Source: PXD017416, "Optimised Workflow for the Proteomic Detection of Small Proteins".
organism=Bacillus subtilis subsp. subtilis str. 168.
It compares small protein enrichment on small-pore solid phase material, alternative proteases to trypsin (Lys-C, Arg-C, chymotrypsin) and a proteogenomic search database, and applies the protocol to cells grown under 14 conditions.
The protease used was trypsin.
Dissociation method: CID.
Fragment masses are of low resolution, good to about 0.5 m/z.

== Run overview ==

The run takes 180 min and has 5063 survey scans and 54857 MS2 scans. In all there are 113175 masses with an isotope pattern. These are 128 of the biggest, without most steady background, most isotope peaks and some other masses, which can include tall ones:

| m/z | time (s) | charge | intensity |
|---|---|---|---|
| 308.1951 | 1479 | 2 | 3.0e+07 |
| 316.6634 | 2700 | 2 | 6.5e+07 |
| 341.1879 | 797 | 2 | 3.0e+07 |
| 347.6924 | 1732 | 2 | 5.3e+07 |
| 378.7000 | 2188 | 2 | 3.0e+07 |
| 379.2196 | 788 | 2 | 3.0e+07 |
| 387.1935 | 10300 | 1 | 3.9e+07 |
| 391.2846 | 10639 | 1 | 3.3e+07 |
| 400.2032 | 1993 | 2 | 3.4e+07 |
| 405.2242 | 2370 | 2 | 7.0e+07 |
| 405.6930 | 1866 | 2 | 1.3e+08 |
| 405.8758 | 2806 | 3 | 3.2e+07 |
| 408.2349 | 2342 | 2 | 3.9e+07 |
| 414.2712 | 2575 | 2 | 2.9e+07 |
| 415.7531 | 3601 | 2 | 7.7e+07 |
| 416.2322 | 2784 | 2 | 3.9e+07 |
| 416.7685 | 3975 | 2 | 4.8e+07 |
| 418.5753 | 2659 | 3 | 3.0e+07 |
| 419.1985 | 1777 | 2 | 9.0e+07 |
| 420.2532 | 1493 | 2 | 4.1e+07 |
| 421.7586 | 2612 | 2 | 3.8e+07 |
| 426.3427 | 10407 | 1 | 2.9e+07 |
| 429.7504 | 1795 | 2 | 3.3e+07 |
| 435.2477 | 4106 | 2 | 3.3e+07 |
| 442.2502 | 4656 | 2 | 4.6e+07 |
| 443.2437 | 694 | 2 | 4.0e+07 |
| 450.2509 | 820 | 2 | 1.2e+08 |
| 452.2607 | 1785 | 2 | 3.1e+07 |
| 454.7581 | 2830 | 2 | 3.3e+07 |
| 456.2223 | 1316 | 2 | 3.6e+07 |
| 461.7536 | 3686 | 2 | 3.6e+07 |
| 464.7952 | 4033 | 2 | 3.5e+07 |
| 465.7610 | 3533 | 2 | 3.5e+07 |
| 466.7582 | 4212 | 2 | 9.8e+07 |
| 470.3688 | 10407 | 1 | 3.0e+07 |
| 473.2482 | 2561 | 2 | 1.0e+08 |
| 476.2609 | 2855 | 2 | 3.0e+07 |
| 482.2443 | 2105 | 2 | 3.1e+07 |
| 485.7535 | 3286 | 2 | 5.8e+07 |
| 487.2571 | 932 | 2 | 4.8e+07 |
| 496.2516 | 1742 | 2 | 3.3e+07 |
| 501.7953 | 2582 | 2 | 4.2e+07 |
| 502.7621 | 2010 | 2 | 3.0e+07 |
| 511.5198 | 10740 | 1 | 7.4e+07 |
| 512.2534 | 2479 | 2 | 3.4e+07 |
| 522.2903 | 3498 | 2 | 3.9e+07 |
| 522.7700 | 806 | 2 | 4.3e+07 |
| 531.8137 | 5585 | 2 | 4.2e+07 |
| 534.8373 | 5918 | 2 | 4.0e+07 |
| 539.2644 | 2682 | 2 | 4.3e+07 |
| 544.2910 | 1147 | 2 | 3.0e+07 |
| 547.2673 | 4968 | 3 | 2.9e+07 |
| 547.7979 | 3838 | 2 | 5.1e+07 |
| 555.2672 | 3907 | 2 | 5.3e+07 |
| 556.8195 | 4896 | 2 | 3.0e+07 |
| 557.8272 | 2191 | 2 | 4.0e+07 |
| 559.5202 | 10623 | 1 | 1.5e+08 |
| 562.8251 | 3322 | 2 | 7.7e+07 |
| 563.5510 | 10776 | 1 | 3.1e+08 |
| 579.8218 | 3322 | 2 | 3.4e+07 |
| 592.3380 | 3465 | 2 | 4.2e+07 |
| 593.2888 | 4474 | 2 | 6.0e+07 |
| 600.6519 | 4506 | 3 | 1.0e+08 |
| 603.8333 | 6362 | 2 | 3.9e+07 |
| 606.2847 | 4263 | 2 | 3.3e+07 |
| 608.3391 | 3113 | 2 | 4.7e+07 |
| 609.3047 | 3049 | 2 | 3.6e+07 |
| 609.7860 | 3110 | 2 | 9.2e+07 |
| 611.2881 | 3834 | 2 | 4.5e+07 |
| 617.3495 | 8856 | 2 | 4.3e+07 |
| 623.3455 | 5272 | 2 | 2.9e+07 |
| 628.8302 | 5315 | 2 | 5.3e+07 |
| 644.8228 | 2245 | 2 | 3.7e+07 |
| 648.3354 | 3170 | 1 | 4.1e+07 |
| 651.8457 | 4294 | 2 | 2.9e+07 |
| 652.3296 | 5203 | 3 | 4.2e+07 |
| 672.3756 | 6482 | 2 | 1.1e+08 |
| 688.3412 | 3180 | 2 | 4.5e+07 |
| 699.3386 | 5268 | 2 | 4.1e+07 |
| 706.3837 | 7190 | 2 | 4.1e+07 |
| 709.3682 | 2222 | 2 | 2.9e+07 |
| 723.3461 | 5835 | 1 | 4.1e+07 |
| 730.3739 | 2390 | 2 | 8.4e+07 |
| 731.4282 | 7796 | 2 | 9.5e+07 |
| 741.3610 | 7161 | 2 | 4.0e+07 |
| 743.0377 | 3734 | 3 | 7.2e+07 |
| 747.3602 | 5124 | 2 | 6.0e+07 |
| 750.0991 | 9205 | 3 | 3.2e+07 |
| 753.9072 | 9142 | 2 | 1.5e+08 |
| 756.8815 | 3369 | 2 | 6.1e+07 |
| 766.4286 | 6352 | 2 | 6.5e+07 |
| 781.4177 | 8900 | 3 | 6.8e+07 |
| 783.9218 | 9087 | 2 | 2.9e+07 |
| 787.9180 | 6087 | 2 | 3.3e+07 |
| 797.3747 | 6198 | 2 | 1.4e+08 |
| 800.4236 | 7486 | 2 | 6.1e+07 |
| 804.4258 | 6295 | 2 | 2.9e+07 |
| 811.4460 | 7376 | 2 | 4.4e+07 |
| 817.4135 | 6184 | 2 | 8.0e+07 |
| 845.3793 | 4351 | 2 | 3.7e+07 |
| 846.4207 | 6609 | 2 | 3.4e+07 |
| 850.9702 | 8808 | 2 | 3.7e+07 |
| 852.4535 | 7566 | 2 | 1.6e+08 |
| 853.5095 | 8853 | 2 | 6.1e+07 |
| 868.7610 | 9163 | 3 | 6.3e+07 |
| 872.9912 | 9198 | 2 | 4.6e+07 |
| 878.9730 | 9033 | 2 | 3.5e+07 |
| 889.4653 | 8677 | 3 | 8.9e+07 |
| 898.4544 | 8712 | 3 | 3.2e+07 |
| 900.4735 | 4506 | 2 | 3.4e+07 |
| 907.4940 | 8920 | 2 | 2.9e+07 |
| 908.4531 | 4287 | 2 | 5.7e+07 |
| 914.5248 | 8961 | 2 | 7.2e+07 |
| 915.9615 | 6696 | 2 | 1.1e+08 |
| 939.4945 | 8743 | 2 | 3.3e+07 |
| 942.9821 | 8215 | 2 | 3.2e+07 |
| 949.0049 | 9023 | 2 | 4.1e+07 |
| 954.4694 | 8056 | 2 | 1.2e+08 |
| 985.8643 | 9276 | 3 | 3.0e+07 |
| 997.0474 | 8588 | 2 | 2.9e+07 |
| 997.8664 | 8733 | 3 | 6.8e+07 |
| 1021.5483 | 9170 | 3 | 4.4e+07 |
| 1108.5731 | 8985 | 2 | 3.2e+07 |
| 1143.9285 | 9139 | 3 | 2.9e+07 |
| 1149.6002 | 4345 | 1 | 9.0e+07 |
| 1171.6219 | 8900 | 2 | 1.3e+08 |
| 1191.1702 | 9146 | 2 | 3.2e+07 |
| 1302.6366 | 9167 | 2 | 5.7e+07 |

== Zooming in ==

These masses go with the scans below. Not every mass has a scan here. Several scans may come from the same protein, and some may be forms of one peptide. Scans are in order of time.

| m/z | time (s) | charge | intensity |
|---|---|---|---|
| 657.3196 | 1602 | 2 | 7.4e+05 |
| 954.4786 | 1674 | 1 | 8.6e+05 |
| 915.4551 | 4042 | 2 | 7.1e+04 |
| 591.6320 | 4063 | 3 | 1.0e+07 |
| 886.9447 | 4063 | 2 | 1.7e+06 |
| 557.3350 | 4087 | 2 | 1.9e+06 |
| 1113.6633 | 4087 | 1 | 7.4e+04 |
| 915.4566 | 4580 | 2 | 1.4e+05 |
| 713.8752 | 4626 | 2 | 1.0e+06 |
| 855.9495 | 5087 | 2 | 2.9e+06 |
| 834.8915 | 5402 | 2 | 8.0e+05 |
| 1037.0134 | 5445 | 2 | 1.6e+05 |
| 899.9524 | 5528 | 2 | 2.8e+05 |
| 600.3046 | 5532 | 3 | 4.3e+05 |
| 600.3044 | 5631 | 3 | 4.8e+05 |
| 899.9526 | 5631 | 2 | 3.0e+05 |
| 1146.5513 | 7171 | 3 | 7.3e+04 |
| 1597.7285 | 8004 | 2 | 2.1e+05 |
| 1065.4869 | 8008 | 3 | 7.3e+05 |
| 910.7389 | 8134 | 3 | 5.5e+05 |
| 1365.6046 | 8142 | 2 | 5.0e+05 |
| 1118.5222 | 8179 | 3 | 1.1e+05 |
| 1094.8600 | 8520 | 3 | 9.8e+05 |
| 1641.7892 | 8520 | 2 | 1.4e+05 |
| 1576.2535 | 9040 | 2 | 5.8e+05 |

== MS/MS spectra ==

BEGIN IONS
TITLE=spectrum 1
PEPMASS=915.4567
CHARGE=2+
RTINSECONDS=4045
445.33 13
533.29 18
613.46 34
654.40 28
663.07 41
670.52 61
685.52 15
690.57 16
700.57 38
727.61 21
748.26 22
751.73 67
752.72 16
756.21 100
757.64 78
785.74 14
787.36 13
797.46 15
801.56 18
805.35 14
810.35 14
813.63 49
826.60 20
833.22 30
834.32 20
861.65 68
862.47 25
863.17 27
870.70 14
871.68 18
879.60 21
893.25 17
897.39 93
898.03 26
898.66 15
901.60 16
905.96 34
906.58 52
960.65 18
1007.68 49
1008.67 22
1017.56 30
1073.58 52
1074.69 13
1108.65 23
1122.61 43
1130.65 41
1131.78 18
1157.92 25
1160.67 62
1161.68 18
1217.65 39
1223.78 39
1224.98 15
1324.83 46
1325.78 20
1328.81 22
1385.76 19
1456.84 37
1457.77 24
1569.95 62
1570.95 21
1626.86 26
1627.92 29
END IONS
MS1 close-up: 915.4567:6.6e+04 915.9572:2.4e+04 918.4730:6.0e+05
Assignments: no assignments
Top candidate: unassigned

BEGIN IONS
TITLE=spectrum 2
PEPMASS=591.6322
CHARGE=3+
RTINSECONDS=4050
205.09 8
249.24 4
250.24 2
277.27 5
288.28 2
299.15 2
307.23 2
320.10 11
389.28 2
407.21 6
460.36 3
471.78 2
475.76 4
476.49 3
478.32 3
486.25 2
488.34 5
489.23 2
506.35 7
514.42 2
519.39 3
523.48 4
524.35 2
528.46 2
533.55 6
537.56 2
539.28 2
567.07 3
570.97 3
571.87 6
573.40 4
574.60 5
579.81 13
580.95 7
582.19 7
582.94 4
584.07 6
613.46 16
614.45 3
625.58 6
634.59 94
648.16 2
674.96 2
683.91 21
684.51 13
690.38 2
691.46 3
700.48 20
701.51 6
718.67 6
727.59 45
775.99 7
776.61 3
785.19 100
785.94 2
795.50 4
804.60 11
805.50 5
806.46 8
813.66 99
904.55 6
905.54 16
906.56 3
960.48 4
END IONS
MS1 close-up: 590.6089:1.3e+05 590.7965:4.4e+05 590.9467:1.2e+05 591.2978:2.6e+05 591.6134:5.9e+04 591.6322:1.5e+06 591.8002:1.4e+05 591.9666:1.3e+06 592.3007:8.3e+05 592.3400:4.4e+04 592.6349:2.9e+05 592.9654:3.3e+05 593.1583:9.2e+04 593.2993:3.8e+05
Assignments:
- y7, 613.46
- y8 +S, 700.48
- y11(2+) +DHI, 533.55
- y12(2+) +T, 584.07
- y13(2+) +T, 634.59
- y14(2+) +V, 683.91
- y15(2+) +S, 727.59
- y16(2+) +D, 785.19
- b2 +FG, 205.09
- b3 +D, 320.10
- b4 +S, 407.21
- b5 +V, 506.35
- b9, 960.48
- y17-H2O(2+), 804.60
- b5-H2O, 488.34
- b7-H2O, 690.38
- y17(2+) or y9, 813.66
- b5-H2O iso1, 489.23
- y7 iso1, 614.45
- y8 iso1, 701.51
Top candidate: FGDSVTTDHISPAGAIGK
Reliability: very strong, 99%

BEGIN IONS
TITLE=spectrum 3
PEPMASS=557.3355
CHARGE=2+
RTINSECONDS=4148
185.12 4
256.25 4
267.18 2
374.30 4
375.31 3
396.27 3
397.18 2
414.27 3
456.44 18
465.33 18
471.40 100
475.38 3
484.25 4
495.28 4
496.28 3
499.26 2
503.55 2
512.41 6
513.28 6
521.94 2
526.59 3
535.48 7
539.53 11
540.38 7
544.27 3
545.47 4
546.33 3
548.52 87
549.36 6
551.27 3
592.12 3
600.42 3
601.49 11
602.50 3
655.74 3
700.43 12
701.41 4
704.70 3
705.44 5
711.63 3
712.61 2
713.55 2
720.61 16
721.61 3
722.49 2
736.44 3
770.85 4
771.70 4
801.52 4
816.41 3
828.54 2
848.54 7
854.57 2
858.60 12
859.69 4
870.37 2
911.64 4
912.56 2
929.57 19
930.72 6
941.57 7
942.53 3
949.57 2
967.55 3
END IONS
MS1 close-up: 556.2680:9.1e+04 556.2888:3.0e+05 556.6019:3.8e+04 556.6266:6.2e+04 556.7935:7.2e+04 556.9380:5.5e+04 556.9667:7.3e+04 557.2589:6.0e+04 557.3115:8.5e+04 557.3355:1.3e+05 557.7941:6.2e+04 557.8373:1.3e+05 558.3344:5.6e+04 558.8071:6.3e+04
Assignments:
- y3 +NLK, 374.30
- y5 +NI, 601.49
- y6 +V, 700.43
- y7 +T, 801.52
- y8 +G, 858.60
- y9 +A, 929.57
- y9(2+), 465.33
- b2 +AL, 185.12
- b3 +A, 256.25
- b5 +GT, 414.27
- b9, 854.57
- b10 +L, 967.55
- y9-H2O, 911.64
- y9-H2O(2+), 456.44
- b5-H2O, 396.27
- b6-H2O, 495.28
- b10-H2O, 949.57
- prec-H2O(2+), 548.52
- y5 iso1, 602.50
- y6 iso1, 701.41
- y8 iso1, 859.69
- y9 iso1, 930.72
Top candidate: ALAGTVNINLK
Reliability: very strong, 99%

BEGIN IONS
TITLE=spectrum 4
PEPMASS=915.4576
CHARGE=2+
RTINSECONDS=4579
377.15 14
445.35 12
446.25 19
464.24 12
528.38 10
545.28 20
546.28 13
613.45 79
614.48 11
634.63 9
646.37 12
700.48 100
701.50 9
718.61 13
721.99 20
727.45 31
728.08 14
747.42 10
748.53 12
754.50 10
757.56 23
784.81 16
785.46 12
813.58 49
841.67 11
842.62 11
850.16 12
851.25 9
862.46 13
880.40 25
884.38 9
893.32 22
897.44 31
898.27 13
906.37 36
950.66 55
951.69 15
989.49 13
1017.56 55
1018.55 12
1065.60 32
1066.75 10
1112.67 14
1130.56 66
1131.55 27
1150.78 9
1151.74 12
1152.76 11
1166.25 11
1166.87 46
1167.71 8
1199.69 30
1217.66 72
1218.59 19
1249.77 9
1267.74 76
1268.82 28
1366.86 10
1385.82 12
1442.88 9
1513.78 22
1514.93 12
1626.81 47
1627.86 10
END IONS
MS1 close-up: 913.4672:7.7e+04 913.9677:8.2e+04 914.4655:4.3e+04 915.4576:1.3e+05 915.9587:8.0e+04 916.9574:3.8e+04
Against scan 2, this peptide measures about 57.03 Da heavier. The peaks in common include that scan's y7, y8, y13(2+) and y15(2+). Shifted by that mass: scan 2's b3 to 377.15, b4 to 464.24, b9 to 1017.56.
Assignments:
- y5, 445.35
- y7 +PA, 613.45
- y8 +S, 700.48
- y9 +I, 813.58
- y10 +H, 950.66
- y11 +D, 1065.60
- y12 +T, 1166.87
- y13 +T, 1267.74
- y13(2+), 634.63
- y14 +V, 1366.86
- y15(2+) +S, 727.45
- b3 +(cam)-FGD, 377.15
- b4 +S, 464.24
- b8, 880.40
- b9 +H, 1017.56
- b10 +I, 1130.56
- b11 +S, 1217.66
- b13 +PA, 1385.82
- b14 +G, 1442.88
- b14(2+), 721.99
- b15 +A, 1513.78
- b15(2+), 757.56
- b16 +I, 1626.81
- b17(2+) +G, 842.62
- y13-H2O, 1249.77
- b4-H2O, 446.25
- b5-H2O, 545.28
- b6-H2O, 646.37
- b7-H2O, 747.42
- b8-H2O, 862.46
- b10-H2O, 1112.67
- b11-H2O, 1199.69
- a9, 989.49
- prec-H2O(2+), 906.37
- y7 iso1, 614.48
- y8 iso1, 701.50
- y10 iso1, 951.69
- b9 iso1, 1018.55
- y11 iso1, 1066.75
- b10 iso1, 1131.55
- y12 iso1, 1167.71
- b11 iso1, 1218.59
- y13 iso1, 1268.82
- b15 iso1, 1514.93
- b16 iso1, 1627.86
Top candidate: (cam)-FGDSVTTDHISPAGAIGK
Reliability: moderate, 65%

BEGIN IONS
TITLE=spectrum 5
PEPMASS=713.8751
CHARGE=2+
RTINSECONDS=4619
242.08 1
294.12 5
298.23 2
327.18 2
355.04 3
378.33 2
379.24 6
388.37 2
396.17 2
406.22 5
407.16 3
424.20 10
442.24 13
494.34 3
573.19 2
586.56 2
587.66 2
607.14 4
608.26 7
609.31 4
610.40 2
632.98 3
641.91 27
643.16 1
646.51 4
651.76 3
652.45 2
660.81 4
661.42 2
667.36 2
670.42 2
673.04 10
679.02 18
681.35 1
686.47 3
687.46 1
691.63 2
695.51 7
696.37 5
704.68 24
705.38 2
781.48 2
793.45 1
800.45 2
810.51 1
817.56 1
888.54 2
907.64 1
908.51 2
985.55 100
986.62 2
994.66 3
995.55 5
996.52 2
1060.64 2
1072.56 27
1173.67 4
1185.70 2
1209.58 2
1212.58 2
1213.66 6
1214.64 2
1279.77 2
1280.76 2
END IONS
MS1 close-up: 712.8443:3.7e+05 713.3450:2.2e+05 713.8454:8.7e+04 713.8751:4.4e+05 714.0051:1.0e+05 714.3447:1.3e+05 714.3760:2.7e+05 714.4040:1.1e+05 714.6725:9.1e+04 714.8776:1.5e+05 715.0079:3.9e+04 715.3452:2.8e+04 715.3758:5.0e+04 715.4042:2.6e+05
Assignments:
- y6, 646.51
- y8 +EI, 888.54
- y9 +P, 985.55
- y10 +S, 1072.56
- y12(2+) +PL, 641.91
- b4, 355.04
- b5 +S, 442.24
- b5-H2O, 424.20
- a4, 327.18
- prec-H2O(2+), 704.68
- y9 iso1, 986.62
Top candidate: SGPLSPEIEEAVAK
Reliability: very strong, 99%

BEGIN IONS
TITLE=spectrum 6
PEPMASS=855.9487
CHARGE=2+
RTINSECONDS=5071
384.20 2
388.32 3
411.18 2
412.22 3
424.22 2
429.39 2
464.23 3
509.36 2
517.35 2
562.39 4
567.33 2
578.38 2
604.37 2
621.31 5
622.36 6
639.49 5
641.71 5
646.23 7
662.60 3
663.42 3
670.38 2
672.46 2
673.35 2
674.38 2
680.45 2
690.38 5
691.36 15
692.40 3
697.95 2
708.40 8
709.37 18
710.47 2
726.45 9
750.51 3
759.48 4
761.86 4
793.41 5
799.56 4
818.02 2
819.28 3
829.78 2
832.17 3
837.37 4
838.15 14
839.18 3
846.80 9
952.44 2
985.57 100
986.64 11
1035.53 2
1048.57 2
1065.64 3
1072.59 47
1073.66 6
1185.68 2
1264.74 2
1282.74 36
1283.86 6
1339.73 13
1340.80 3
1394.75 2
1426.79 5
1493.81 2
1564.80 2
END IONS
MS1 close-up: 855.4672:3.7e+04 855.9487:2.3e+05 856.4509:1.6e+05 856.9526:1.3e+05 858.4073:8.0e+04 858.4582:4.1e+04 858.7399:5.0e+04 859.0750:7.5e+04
Compared with scan 5, the neutral mass is about 284.15 Da heavier. The peaks in common include that scan's y9 and y10. Moved by the same mass: scan 5's b4 to 639.49 (b7 here), b5 to 726.45 (b8 here).
Assignments:
- y4, 388.32
- y5 +E, 517.35
- y7 +IE, 759.48
- y9 +PE, 985.57
- y10 +S, 1072.59
- y12 +PL, 1282.74
- y13 +G, 1339.73
- y13(2+), 670.38
- y14 +S, 1426.79
- y16(2+) +GN, 799.56
- b5, 429.39
- b7 +PL, 639.49
- b8 +S, 726.45
- b10 +PE, 952.44
- b11 +I, 1065.64
- b14 +EEA, 1394.75
- b15 +V, 1493.81
- b16 +A, 1564.80
- y12-H2O, 1264.74
- b5-H2O, 411.18
- b5-NH3, 412.22
- b6-NH3, 509.36
- b7-H2O, 621.31
- b7-NH3, 622.36
- b8-H2O, 708.40
- b8-NH3, 709.37
- b11-NH3, 1048.57
- prec-H2O(2+), 846.80
- b8-NH3 iso1, 710.47
- y9 iso1, 986.64
- y10 iso1, 1073.66
- y12 iso1, 1283.86
- y13 iso1, 1340.80
Top candidate: IGNSGPLSPEIEEAVAK
Reliability: very strong, 99%

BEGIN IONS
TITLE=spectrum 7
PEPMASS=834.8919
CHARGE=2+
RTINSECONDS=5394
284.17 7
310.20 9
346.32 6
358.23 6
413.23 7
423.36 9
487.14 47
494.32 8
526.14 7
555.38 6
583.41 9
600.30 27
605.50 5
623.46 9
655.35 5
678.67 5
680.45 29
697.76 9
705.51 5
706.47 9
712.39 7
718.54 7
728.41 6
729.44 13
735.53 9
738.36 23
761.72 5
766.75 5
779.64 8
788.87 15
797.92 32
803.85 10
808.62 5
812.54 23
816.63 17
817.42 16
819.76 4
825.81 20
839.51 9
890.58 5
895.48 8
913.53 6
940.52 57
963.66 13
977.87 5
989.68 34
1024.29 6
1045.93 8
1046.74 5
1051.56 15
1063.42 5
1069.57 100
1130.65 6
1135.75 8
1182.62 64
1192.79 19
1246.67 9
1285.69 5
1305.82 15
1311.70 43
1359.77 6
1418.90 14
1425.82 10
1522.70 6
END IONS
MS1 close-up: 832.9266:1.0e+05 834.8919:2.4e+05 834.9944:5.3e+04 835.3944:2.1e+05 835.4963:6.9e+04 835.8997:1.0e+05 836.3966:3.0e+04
Assignments:
- y2 +YK, 310.20
- y3 +L, 423.36
- y4 +A, 494.32
- y5 +E, 623.46
- y6 +D, 738.36
- y7 +T, 839.51
- y8 +T, 940.52
- y9 +E, 1069.57
- y10 +I, 1182.62
- y11 +E, 1311.70
- y12 +N, 1425.82
- b2 +(cam)-WN, 358.23
- b3 +E, 487.14
- b4 +I, 600.30
- b5 +E, 729.44
- b10, 1246.67
- b11 +L, 1359.77
- b12 +Y, 1522.70
- y5-H2O, 605.50
- y9-H2O, 1051.56
- b4-NH3, 583.41
- b5-NH3, 712.39
- b7-H2O, 913.53
- prec-H2O(2+), 825.81
Top candidate: (cam)-WNEIETTDEALYK
Reliability: strong, 85%

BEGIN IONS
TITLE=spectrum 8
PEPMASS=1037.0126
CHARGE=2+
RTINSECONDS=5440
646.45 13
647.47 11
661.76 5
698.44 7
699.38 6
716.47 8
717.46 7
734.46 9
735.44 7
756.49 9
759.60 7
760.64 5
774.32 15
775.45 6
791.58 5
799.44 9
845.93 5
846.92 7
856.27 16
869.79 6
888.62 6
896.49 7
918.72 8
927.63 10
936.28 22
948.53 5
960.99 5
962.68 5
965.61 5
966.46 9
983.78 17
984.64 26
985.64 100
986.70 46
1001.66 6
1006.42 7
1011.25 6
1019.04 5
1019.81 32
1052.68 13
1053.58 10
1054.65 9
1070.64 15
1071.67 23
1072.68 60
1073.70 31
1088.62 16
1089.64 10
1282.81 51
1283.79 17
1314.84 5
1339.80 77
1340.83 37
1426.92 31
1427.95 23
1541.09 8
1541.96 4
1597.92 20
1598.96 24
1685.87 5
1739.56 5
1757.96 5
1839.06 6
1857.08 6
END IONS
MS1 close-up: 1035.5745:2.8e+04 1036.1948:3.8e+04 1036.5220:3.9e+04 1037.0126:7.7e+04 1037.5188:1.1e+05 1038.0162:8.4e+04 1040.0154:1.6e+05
Compared with scan 6, this peptide measures about 362.13 Da heavier. Shared peaks include that scan's y7, y9, y10, y12, y13, y14 and y16(2+). Shifted by that mass: scan 6's b5 to 791.58 (b8 here), b7 to 1001.66 (b10 here), b8 to 1088.62 (b11 here), b10 to 1314.84 (b13 here).
Assignments:
- y6, 646.45
- y7 +I, 759.60
- y8 +E, 888.62
- y9 +P, 985.64
- y10 +S, 1072.68
- y12 +PL, 1282.81
- y13 +G, 1339.80
- y14 +S, 1426.92
- y16 +GN, 1597.92
- y16(2+), 799.44
- y17(2+) +I, 856.27
- y18(2+) +C(cam), 936.28
- b7, 734.46
- b8 +G, 791.58
- b10 +PL, 1001.66
- b11 +S, 1088.62
- b13 +PE, 1314.84
- b16 +IEE, 1685.87
- b7-H2O, 716.47
- b8-NH3, 774.32
- b10-NH3, 984.64
- b11-H2O, 1070.64
- b11-NH3, 1071.67
- b18-NH3, 1839.06
- y7 iso1, 760.64
- b8-NH3 iso1, 775.45
- y9 iso1, 986.70
- y10 iso1, 1073.70
- b11 iso1, 1089.64
- y12 iso1, 1283.79
- y13 iso1, 1340.83
- y14 iso1, 1427.95
- y16 iso1, 1598.96
Top candidate: TTC(cam)IGNSGPLSPEIEEAVAK
Reliability: very strong, 99%

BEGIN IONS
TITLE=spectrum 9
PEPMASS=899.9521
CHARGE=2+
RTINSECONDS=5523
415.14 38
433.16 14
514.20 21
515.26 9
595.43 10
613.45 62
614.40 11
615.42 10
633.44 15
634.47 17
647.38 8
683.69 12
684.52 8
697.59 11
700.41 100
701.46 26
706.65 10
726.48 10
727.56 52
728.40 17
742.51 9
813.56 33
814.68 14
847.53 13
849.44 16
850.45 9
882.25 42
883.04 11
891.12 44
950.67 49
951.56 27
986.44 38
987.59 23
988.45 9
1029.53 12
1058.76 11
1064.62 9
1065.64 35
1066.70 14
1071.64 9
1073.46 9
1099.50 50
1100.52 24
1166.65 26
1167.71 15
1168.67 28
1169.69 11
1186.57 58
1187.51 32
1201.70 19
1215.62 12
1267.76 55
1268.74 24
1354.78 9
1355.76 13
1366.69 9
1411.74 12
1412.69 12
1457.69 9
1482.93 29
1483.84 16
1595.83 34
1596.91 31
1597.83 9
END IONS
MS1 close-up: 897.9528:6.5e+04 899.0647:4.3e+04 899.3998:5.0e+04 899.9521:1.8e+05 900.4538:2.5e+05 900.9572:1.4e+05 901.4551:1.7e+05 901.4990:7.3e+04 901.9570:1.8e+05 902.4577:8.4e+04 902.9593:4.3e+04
Relative to scan 2, the neutral mass is about 26.01 Da heavier. The peaks in common include that scan's y7, y8, y13(2+) and y15(2+). Moved by the same mass: that scan's b4 to 433.16, b9 to 986.44.
Assignments:
- y7, 613.45
- y8 +S, 700.41
- y9 +I, 813.56
- y10 +H, 950.67
- y11 +D, 1065.64
- y12 +T, 1166.65
- y13 +T, 1267.76
- y13(2+), 634.47
- y14 +V, 1366.69
- y15(2+) +S, 727.56
- b4, 433.16
- b6 +VT, 633.44
- b8 +TD, 849.44
- b9 +H, 986.44
- b10 +I, 1099.50
- b11 +S, 1186.57
- b13 +PA, 1354.78
- b14 +G, 1411.74
- b16 +AI, 1595.83
- y7-H2O, 595.43
- b4-H2O, 415.14
- b5-H2O, 514.20
- b11-H2O, 1168.67
- prec-H2O(2+), 891.12
- b5-H2O iso1, 515.26
- y7 iso1, 614.40
- y8 iso1, 701.46
- y9 iso1, 814.68
- b8 iso1, 850.45
- y10 iso1, 951.56
- b9 iso1, 987.59
- y11 iso1, 1066.70
- b10 iso1, 1100.52
- y12 iso1, 1167.71
- b11-H2O iso1, 1169.69
- b11 iso1, 1187.51
- y13 iso1, 1268.74
- b14 iso1, 1412.69
- b16 iso1, 1596.91
Top candidate: (+26)-FGDSVTTDHISPAGAIGK
Reliability: strong, 85%

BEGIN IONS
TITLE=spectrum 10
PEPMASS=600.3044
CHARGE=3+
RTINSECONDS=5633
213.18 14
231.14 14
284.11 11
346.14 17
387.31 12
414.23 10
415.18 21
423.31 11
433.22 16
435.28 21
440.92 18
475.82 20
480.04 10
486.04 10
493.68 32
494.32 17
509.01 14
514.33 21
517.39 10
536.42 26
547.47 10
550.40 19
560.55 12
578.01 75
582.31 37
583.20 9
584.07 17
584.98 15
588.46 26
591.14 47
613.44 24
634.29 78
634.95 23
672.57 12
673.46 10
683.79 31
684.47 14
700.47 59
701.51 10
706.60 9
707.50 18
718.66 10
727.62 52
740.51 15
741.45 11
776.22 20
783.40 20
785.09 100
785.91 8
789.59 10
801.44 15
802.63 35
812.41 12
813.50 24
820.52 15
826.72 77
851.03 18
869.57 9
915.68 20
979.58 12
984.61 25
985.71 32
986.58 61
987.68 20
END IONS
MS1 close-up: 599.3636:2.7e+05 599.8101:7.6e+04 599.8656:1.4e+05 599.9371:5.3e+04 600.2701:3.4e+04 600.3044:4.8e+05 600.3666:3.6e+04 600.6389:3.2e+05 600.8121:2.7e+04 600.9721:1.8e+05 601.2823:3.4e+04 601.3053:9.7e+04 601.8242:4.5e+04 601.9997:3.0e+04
Same neutral mass as scan 9, at another charge, but 2 min later. Recurring here: scan 9's b4, b9, y7, y8, y13(2+) and y15(2+).
Assignments:
- y7, 613.44
- y8 +S, 700.47
- y10(2+) +HI, 475.82
- y12(2+) +TD, 584.07
- y13(2+) +T, 634.29
- y14(2+) +V, 683.79
- y15(2+) +S, 727.62
- y16(2+) +D, 785.09
- b2 +(+26)-FG, 231.14
- b3 +D, 346.14
- b4 +S, 433.22
- b9, 986.58
- b9(2+), 493.68
- b10(2+) +I, 550.40
- b14(2+), 706.60
- b17(2+) +AIG, 826.72
- b2-H2O, 213.18
- b4-H2O, 415.18
- b5-H2O, 514.33
- y9 or y17(2+), 813.50
- y8 iso1, 701.51
- b9 iso1, 987.68
Top candidate: (+26)-FGDSVTTDHISPAGAIGK
Reliability: strong, 85%

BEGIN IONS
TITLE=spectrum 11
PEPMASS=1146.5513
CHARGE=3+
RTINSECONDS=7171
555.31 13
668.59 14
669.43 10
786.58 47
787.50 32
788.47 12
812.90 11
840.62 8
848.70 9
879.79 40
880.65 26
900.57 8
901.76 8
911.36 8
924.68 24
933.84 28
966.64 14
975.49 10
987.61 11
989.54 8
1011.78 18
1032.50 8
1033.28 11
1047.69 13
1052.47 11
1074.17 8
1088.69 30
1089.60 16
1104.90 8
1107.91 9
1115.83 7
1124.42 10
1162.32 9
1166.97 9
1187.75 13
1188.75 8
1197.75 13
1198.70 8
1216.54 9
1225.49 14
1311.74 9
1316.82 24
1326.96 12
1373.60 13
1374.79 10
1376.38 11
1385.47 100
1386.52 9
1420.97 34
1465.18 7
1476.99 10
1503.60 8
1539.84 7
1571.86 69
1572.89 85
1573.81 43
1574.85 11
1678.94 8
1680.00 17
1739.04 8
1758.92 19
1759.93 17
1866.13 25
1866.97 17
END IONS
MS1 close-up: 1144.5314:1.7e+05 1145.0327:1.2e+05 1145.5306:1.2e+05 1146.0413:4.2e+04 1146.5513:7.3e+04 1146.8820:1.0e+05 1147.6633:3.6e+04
Assignments:
- y6, 787.50
- y7 +I, 900.57
- y8 +S, 987.61
- y9 +T, 1088.69
- y10 +V, 1187.75
- y11 +E, 1316.82
- y14 +PTG, 1571.86
- y14(2+), 786.58
- y15(2+) +W, 879.79
- y17(2+) +TY, 1011.78
- y27(2+), 1476.99
- b6, 668.59
- b16, 1678.94
- b19(2+) +WPT, 1032.50
- b23(2+), 1225.49
- y6 iso1, 788.47
- y9 iso1, 1089.60
- y10 iso1, 1188.75
- y14 iso1, 1572.89
Top candidate: IKNQIAPGTEGGFTTYWPTGEVTSIYDAC(cam)MK isolated at M+2
Reliability: weak, 45%
Could also be: IKN(deam)QIAPGTEGGFTTYWPTGEVTSIYDAC(cam)MK isolated at M+1 (weak, 40%); IKNQ(deam)IAPGTEGGFTTYWPTGEVTSIYDAC(cam)MK isolated at M+1 (very weak, 10%)
Deamidation and a 13C precursor both add about 1 Da.

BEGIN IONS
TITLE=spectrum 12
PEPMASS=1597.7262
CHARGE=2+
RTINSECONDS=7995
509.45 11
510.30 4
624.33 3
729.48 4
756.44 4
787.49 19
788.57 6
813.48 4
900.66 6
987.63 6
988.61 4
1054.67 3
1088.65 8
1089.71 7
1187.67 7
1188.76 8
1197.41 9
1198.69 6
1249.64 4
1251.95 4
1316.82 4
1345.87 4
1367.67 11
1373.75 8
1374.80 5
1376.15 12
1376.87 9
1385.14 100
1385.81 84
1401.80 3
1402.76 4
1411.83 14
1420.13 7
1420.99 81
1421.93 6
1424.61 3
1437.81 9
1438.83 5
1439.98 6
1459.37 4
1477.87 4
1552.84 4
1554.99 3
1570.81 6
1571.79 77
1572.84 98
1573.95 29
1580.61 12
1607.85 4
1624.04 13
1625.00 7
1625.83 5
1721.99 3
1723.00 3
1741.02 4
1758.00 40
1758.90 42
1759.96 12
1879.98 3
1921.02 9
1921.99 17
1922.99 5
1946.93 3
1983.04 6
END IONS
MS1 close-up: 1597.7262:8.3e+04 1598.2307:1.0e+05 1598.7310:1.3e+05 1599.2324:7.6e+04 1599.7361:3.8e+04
Assignments:
- y4, 509.45
- y5 +D, 624.33
- y6 +Y, 787.49
- y7 +I, 900.66
- y8 +S, 987.63
- y9 +T, 1088.65
- y10 +V, 1187.67
- y11 +E, 1316.82
- y12 +G, 1373.75
- y14 +PT, 1571.79
- y15 +W, 1758.00
- y16 +Y, 1921.02
- b14, 1437.81
- b15 +W, 1624.04
- y15-NH3, 1741.02
- b11-H2O, 1054.67
- y4 iso1, 510.30
- y6 iso1, 788.57
- y8 iso1, 988.61
- y9 iso1, 1089.71
- y12 iso1, 1374.80
- b14 iso1, 1438.83
- b15 iso1, 1625.00
- y15 iso1, 1758.90
Top candidate: NQIAPGTEGGFTTYWPTGEVTSIYDAC(cam)MK
Reliability: strong, 90%

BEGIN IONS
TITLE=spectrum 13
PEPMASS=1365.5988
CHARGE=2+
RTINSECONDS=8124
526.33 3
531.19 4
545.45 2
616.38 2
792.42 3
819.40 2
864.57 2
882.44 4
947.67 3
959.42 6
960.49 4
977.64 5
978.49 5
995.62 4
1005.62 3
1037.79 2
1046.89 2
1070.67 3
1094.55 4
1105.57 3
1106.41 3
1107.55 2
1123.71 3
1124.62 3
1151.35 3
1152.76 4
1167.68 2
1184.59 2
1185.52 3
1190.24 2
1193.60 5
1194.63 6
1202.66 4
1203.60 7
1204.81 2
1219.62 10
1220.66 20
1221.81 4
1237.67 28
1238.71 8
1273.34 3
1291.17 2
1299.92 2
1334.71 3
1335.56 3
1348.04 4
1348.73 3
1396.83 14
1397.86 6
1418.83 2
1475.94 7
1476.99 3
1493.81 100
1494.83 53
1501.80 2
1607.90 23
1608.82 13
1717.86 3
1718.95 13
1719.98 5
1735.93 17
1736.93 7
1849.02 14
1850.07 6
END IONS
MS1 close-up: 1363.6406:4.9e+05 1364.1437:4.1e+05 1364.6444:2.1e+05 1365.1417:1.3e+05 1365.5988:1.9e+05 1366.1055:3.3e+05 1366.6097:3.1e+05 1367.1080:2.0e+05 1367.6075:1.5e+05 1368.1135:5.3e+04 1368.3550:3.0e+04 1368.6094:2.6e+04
Assignments:
- y6, 616.38
- y9 +EEM, 1005.62
- y10 +F, 1152.76
- y12 +PF, 1396.83
- y13 +P, 1493.81
- y14 +N, 1607.90
- y15 +Q, 1735.93
- y16 +I, 1849.02
- b4, 531.19
- b7 +STY, 882.44
- b8 +I, 995.62
- b9 +Q, 1123.71
- b10 +N, 1237.67
- b11 +P, 1334.71
- y15-H2O, 1717.86
- y15-NH3, 1718.95
- b7-H2O, 864.57
- b8-H2O, 977.64
- b8-NH3, 978.49
- b9-H2O, 1105.57
- b10-H2O, 1219.62
- b10-NH3, 1220.66
- b9-H2O iso1, 1106.41
- b10-NH3 iso1, 1221.81
- b10 iso1, 1238.71
- b11 iso1, 1335.56
- y12 iso1, 1397.86
- y13 iso1, 1494.83
- y14 iso1, 1608.82
- y15-NH3 iso1, 1719.98
- y15 iso1, 1736.93
- y16 iso1, 1850.07
Top candidate: WDNDSTYIQNPPFFEEMSVEPGK
Reliability: strong, 90%

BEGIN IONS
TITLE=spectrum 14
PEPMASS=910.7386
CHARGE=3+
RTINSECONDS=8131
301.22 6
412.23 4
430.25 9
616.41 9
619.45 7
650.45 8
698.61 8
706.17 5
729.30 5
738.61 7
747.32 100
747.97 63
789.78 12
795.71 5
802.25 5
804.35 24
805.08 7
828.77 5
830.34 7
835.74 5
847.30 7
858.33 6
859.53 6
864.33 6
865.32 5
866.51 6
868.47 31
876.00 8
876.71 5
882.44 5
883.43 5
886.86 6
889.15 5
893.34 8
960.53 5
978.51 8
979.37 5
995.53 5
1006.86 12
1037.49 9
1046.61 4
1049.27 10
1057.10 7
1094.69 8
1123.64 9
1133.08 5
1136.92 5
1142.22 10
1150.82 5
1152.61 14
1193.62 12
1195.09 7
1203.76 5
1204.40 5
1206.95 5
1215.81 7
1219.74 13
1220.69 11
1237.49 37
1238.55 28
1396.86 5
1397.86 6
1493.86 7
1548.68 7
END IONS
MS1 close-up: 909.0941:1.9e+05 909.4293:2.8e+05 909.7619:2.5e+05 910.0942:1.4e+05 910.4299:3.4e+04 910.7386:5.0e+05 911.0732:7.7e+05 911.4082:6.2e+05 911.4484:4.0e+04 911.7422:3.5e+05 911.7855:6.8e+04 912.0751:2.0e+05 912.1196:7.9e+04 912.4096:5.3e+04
The same neutral mass as scan 13, in a different charge state and at about the same time. Shared peaks include that scan's b7, b8, b9, b10, y6, y10, y12 and y13.
Assignments:
- y3 +PGK, 301.22
- y4 +E, 430.25
- y6 +SV, 616.41
- y10, 1152.61
- y11(2+) +F, 650.45
- y12 +P, 1396.86
- y12(2+), 698.61
- y13 +P, 1493.86
- y14(2+) +N, 804.35
- y15(2+) +Q, 868.47
- y17(2+) +YI, 1006.86
- y18(2+) +T, 1057.10
- b7, 882.44
- b8 +I, 995.53
- b9 +Q, 1123.64
- b10 +N, 1237.49
- b13(2+) +PPF, 789.78
- y4-H2O, 412.23
- y7-H2O, 729.30
- y8-H2O, 858.33
- b7-H2O, 864.33
- b8-NH3, 978.51
- b19-H2O(2+), 1142.22
- y7 or y13(2+), 747.32
- b8-NH3 iso1, 979.37
- b10 iso1, 1238.55
Top candidate: WDNDSTYIQNPPFFEEMSVEPGK
Reliability: very strong, 99%

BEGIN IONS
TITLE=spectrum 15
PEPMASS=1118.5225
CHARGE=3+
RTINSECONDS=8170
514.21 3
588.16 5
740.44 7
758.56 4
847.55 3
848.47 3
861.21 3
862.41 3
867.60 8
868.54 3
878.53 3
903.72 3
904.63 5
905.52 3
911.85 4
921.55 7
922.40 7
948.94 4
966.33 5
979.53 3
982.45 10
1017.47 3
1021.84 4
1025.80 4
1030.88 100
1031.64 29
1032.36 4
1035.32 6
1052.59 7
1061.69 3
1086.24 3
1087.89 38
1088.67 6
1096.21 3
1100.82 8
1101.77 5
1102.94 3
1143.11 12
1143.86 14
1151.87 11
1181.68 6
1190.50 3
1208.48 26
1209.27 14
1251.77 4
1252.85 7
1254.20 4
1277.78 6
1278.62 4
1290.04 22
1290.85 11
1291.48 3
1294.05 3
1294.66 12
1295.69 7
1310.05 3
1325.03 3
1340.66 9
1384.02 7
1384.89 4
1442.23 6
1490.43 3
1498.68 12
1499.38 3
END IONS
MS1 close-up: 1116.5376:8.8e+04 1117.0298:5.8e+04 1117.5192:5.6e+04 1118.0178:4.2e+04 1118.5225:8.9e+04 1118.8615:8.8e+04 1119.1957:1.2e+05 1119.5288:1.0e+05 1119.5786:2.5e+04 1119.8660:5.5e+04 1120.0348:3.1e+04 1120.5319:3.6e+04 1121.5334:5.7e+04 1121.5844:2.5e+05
Assignments:
- y8, 867.60
- y17(2+), 982.45
- y18(2+) +P, 1030.88
- y19(2+) +N, 1087.89
- y20(2+) +Q, 1151.87
- y21(2+) +I, 1208.48
- y22(2+) +Y, 1290.04
- y23(2+) +T, 1340.66
- y24(2+) +S, 1384.02
- y26(2+) +ND, 1498.68
- b4, 588.16
- b8, 1052.59
- b10 +QN, 1294.66
- b25(2+), 1499.38
- b7-NH3, 922.40
- y8 iso1, 868.54
- b10 iso1, 1295.69
Top candidate: (cam)-WDNDSTYIQNPPFFEEMSVEPGKVEPLK
Reliability: very weak, 35%

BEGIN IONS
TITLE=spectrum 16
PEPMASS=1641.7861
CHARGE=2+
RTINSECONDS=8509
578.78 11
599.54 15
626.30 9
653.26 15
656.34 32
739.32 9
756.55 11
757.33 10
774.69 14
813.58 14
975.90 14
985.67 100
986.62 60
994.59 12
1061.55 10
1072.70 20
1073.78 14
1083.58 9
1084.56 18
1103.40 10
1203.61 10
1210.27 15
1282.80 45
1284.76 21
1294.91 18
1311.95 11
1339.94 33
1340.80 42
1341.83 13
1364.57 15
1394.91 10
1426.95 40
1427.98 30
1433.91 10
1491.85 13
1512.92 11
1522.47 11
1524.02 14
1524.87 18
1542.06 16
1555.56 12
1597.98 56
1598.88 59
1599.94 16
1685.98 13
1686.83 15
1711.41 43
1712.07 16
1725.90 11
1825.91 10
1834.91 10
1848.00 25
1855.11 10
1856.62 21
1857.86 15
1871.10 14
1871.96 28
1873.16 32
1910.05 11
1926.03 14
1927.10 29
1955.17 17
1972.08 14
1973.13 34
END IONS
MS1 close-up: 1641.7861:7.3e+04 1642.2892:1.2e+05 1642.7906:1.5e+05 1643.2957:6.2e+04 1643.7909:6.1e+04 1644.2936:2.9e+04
Relative to scan 8, this peptide measures about 1209.55 Da heavier. The peaks in common include that scan's y9, y10, y12, y13, y14 and y16.
Assignments:
- y9, 985.67
- y10 +S, 1072.70
- y12 +PL, 1282.80
- y13 +G, 1339.94
- y14 +S, 1426.95
- y16 +GN, 1597.98
- y18 +C(cam)I, 1871.10
- y19 +T, 1972.08
- b15, 1685.98
- b7-NH3, 756.55
- b8-NH3, 813.58
- b13-H2O, 1394.91
- b16-NH3, 1725.90
- b18-H2O, 1926.03
- y9 iso1, 986.62
- y10 iso1, 1073.78
- y14 iso1, 1427.98
- y16 iso1, 1598.88
- b15 iso1, 1686.83
Top candidate: ELGFNLVGYGC(cam)TTC(cam)IGNSGPLSPEIEEAVAK
Reliability: strong, 90%

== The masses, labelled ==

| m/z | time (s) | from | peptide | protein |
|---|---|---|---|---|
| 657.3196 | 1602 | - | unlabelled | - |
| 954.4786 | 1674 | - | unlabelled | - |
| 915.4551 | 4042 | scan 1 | unlabelled | - |
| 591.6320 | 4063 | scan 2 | FGDSVTTDHISPAGAIGK | citB |
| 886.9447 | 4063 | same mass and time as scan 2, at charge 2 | FGDSVTTDHISPAGAIGK | citB |
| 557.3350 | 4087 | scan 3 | ALAGTVNINLK | citB |
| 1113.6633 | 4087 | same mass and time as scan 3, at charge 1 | ALAGTVNINLK | citB |
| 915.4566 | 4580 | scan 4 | (cam)-FGDSVTTDHISPAGAIGK (uncertain) | citB, if the peptide is right |
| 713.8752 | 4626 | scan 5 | SGPLSPEIEEAVAK | citB |
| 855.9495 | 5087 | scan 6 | IGNSGPLSPEIEEAVAK | citB |
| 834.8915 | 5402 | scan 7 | (cam)-WNEIETTDEALYK | citB |
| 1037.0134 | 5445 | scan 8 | TTC(cam)IGNSGPLSPEIEEAVAK | citB |
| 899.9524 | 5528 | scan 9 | (+26)-FGDSVTTDHISPAGAIGK | citB |
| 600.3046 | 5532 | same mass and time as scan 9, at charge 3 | (+26)-FGDSVTTDHISPAGAIGK | citB |
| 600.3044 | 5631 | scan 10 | (+26)-FGDSVTTDHISPAGAIGK | citB |
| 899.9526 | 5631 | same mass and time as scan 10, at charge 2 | (+26)-FGDSVTTDHISPAGAIGK | citB |
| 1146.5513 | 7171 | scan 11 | IKNQIAPGTEGGFTTYWPTGEVTSIYDAC(cam)MK isolated at M+2 (uncertain) | citB |
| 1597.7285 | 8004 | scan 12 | NQIAPGTEGGFTTYWPTGEVTSIYDAC(cam)MK | citB |
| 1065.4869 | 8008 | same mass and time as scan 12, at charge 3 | NQIAPGTEGGFTTYWPTGEVTSIYDAC(cam)MK | citB |
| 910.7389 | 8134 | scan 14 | WDNDSTYIQNPPFFEEMSVEPGK | citB |
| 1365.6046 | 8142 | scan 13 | WDNDSTYIQNPPFFEEMSVEPGK | citB |
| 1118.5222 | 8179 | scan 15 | (cam)-WDNDSTYIQNPPFFEEMSVEPGKVEPLK (only a guess) | citB, if the peptide is right |
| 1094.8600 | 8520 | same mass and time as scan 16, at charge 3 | ELGFNLVGYGC(cam)TTC(cam)IGNSGPLSPEIEEAVAK | citB |
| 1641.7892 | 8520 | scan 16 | ELGFNLVGYGC(cam)TTC(cam)IGNSGPLSPEIEEAVAK | citB |
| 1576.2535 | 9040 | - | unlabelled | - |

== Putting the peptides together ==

- Scans 2, 3, 5, 6, 7, 8, 9, 10, 11, 12, 13, 14 and 16: 10 peptides of Aconitate hydratase A (citB, P09339). These scans cover residues 506-536, 574-584, 636-671, 684-701 and 742-772 of its 909 residues. Scans 4 and 15 may belong here too.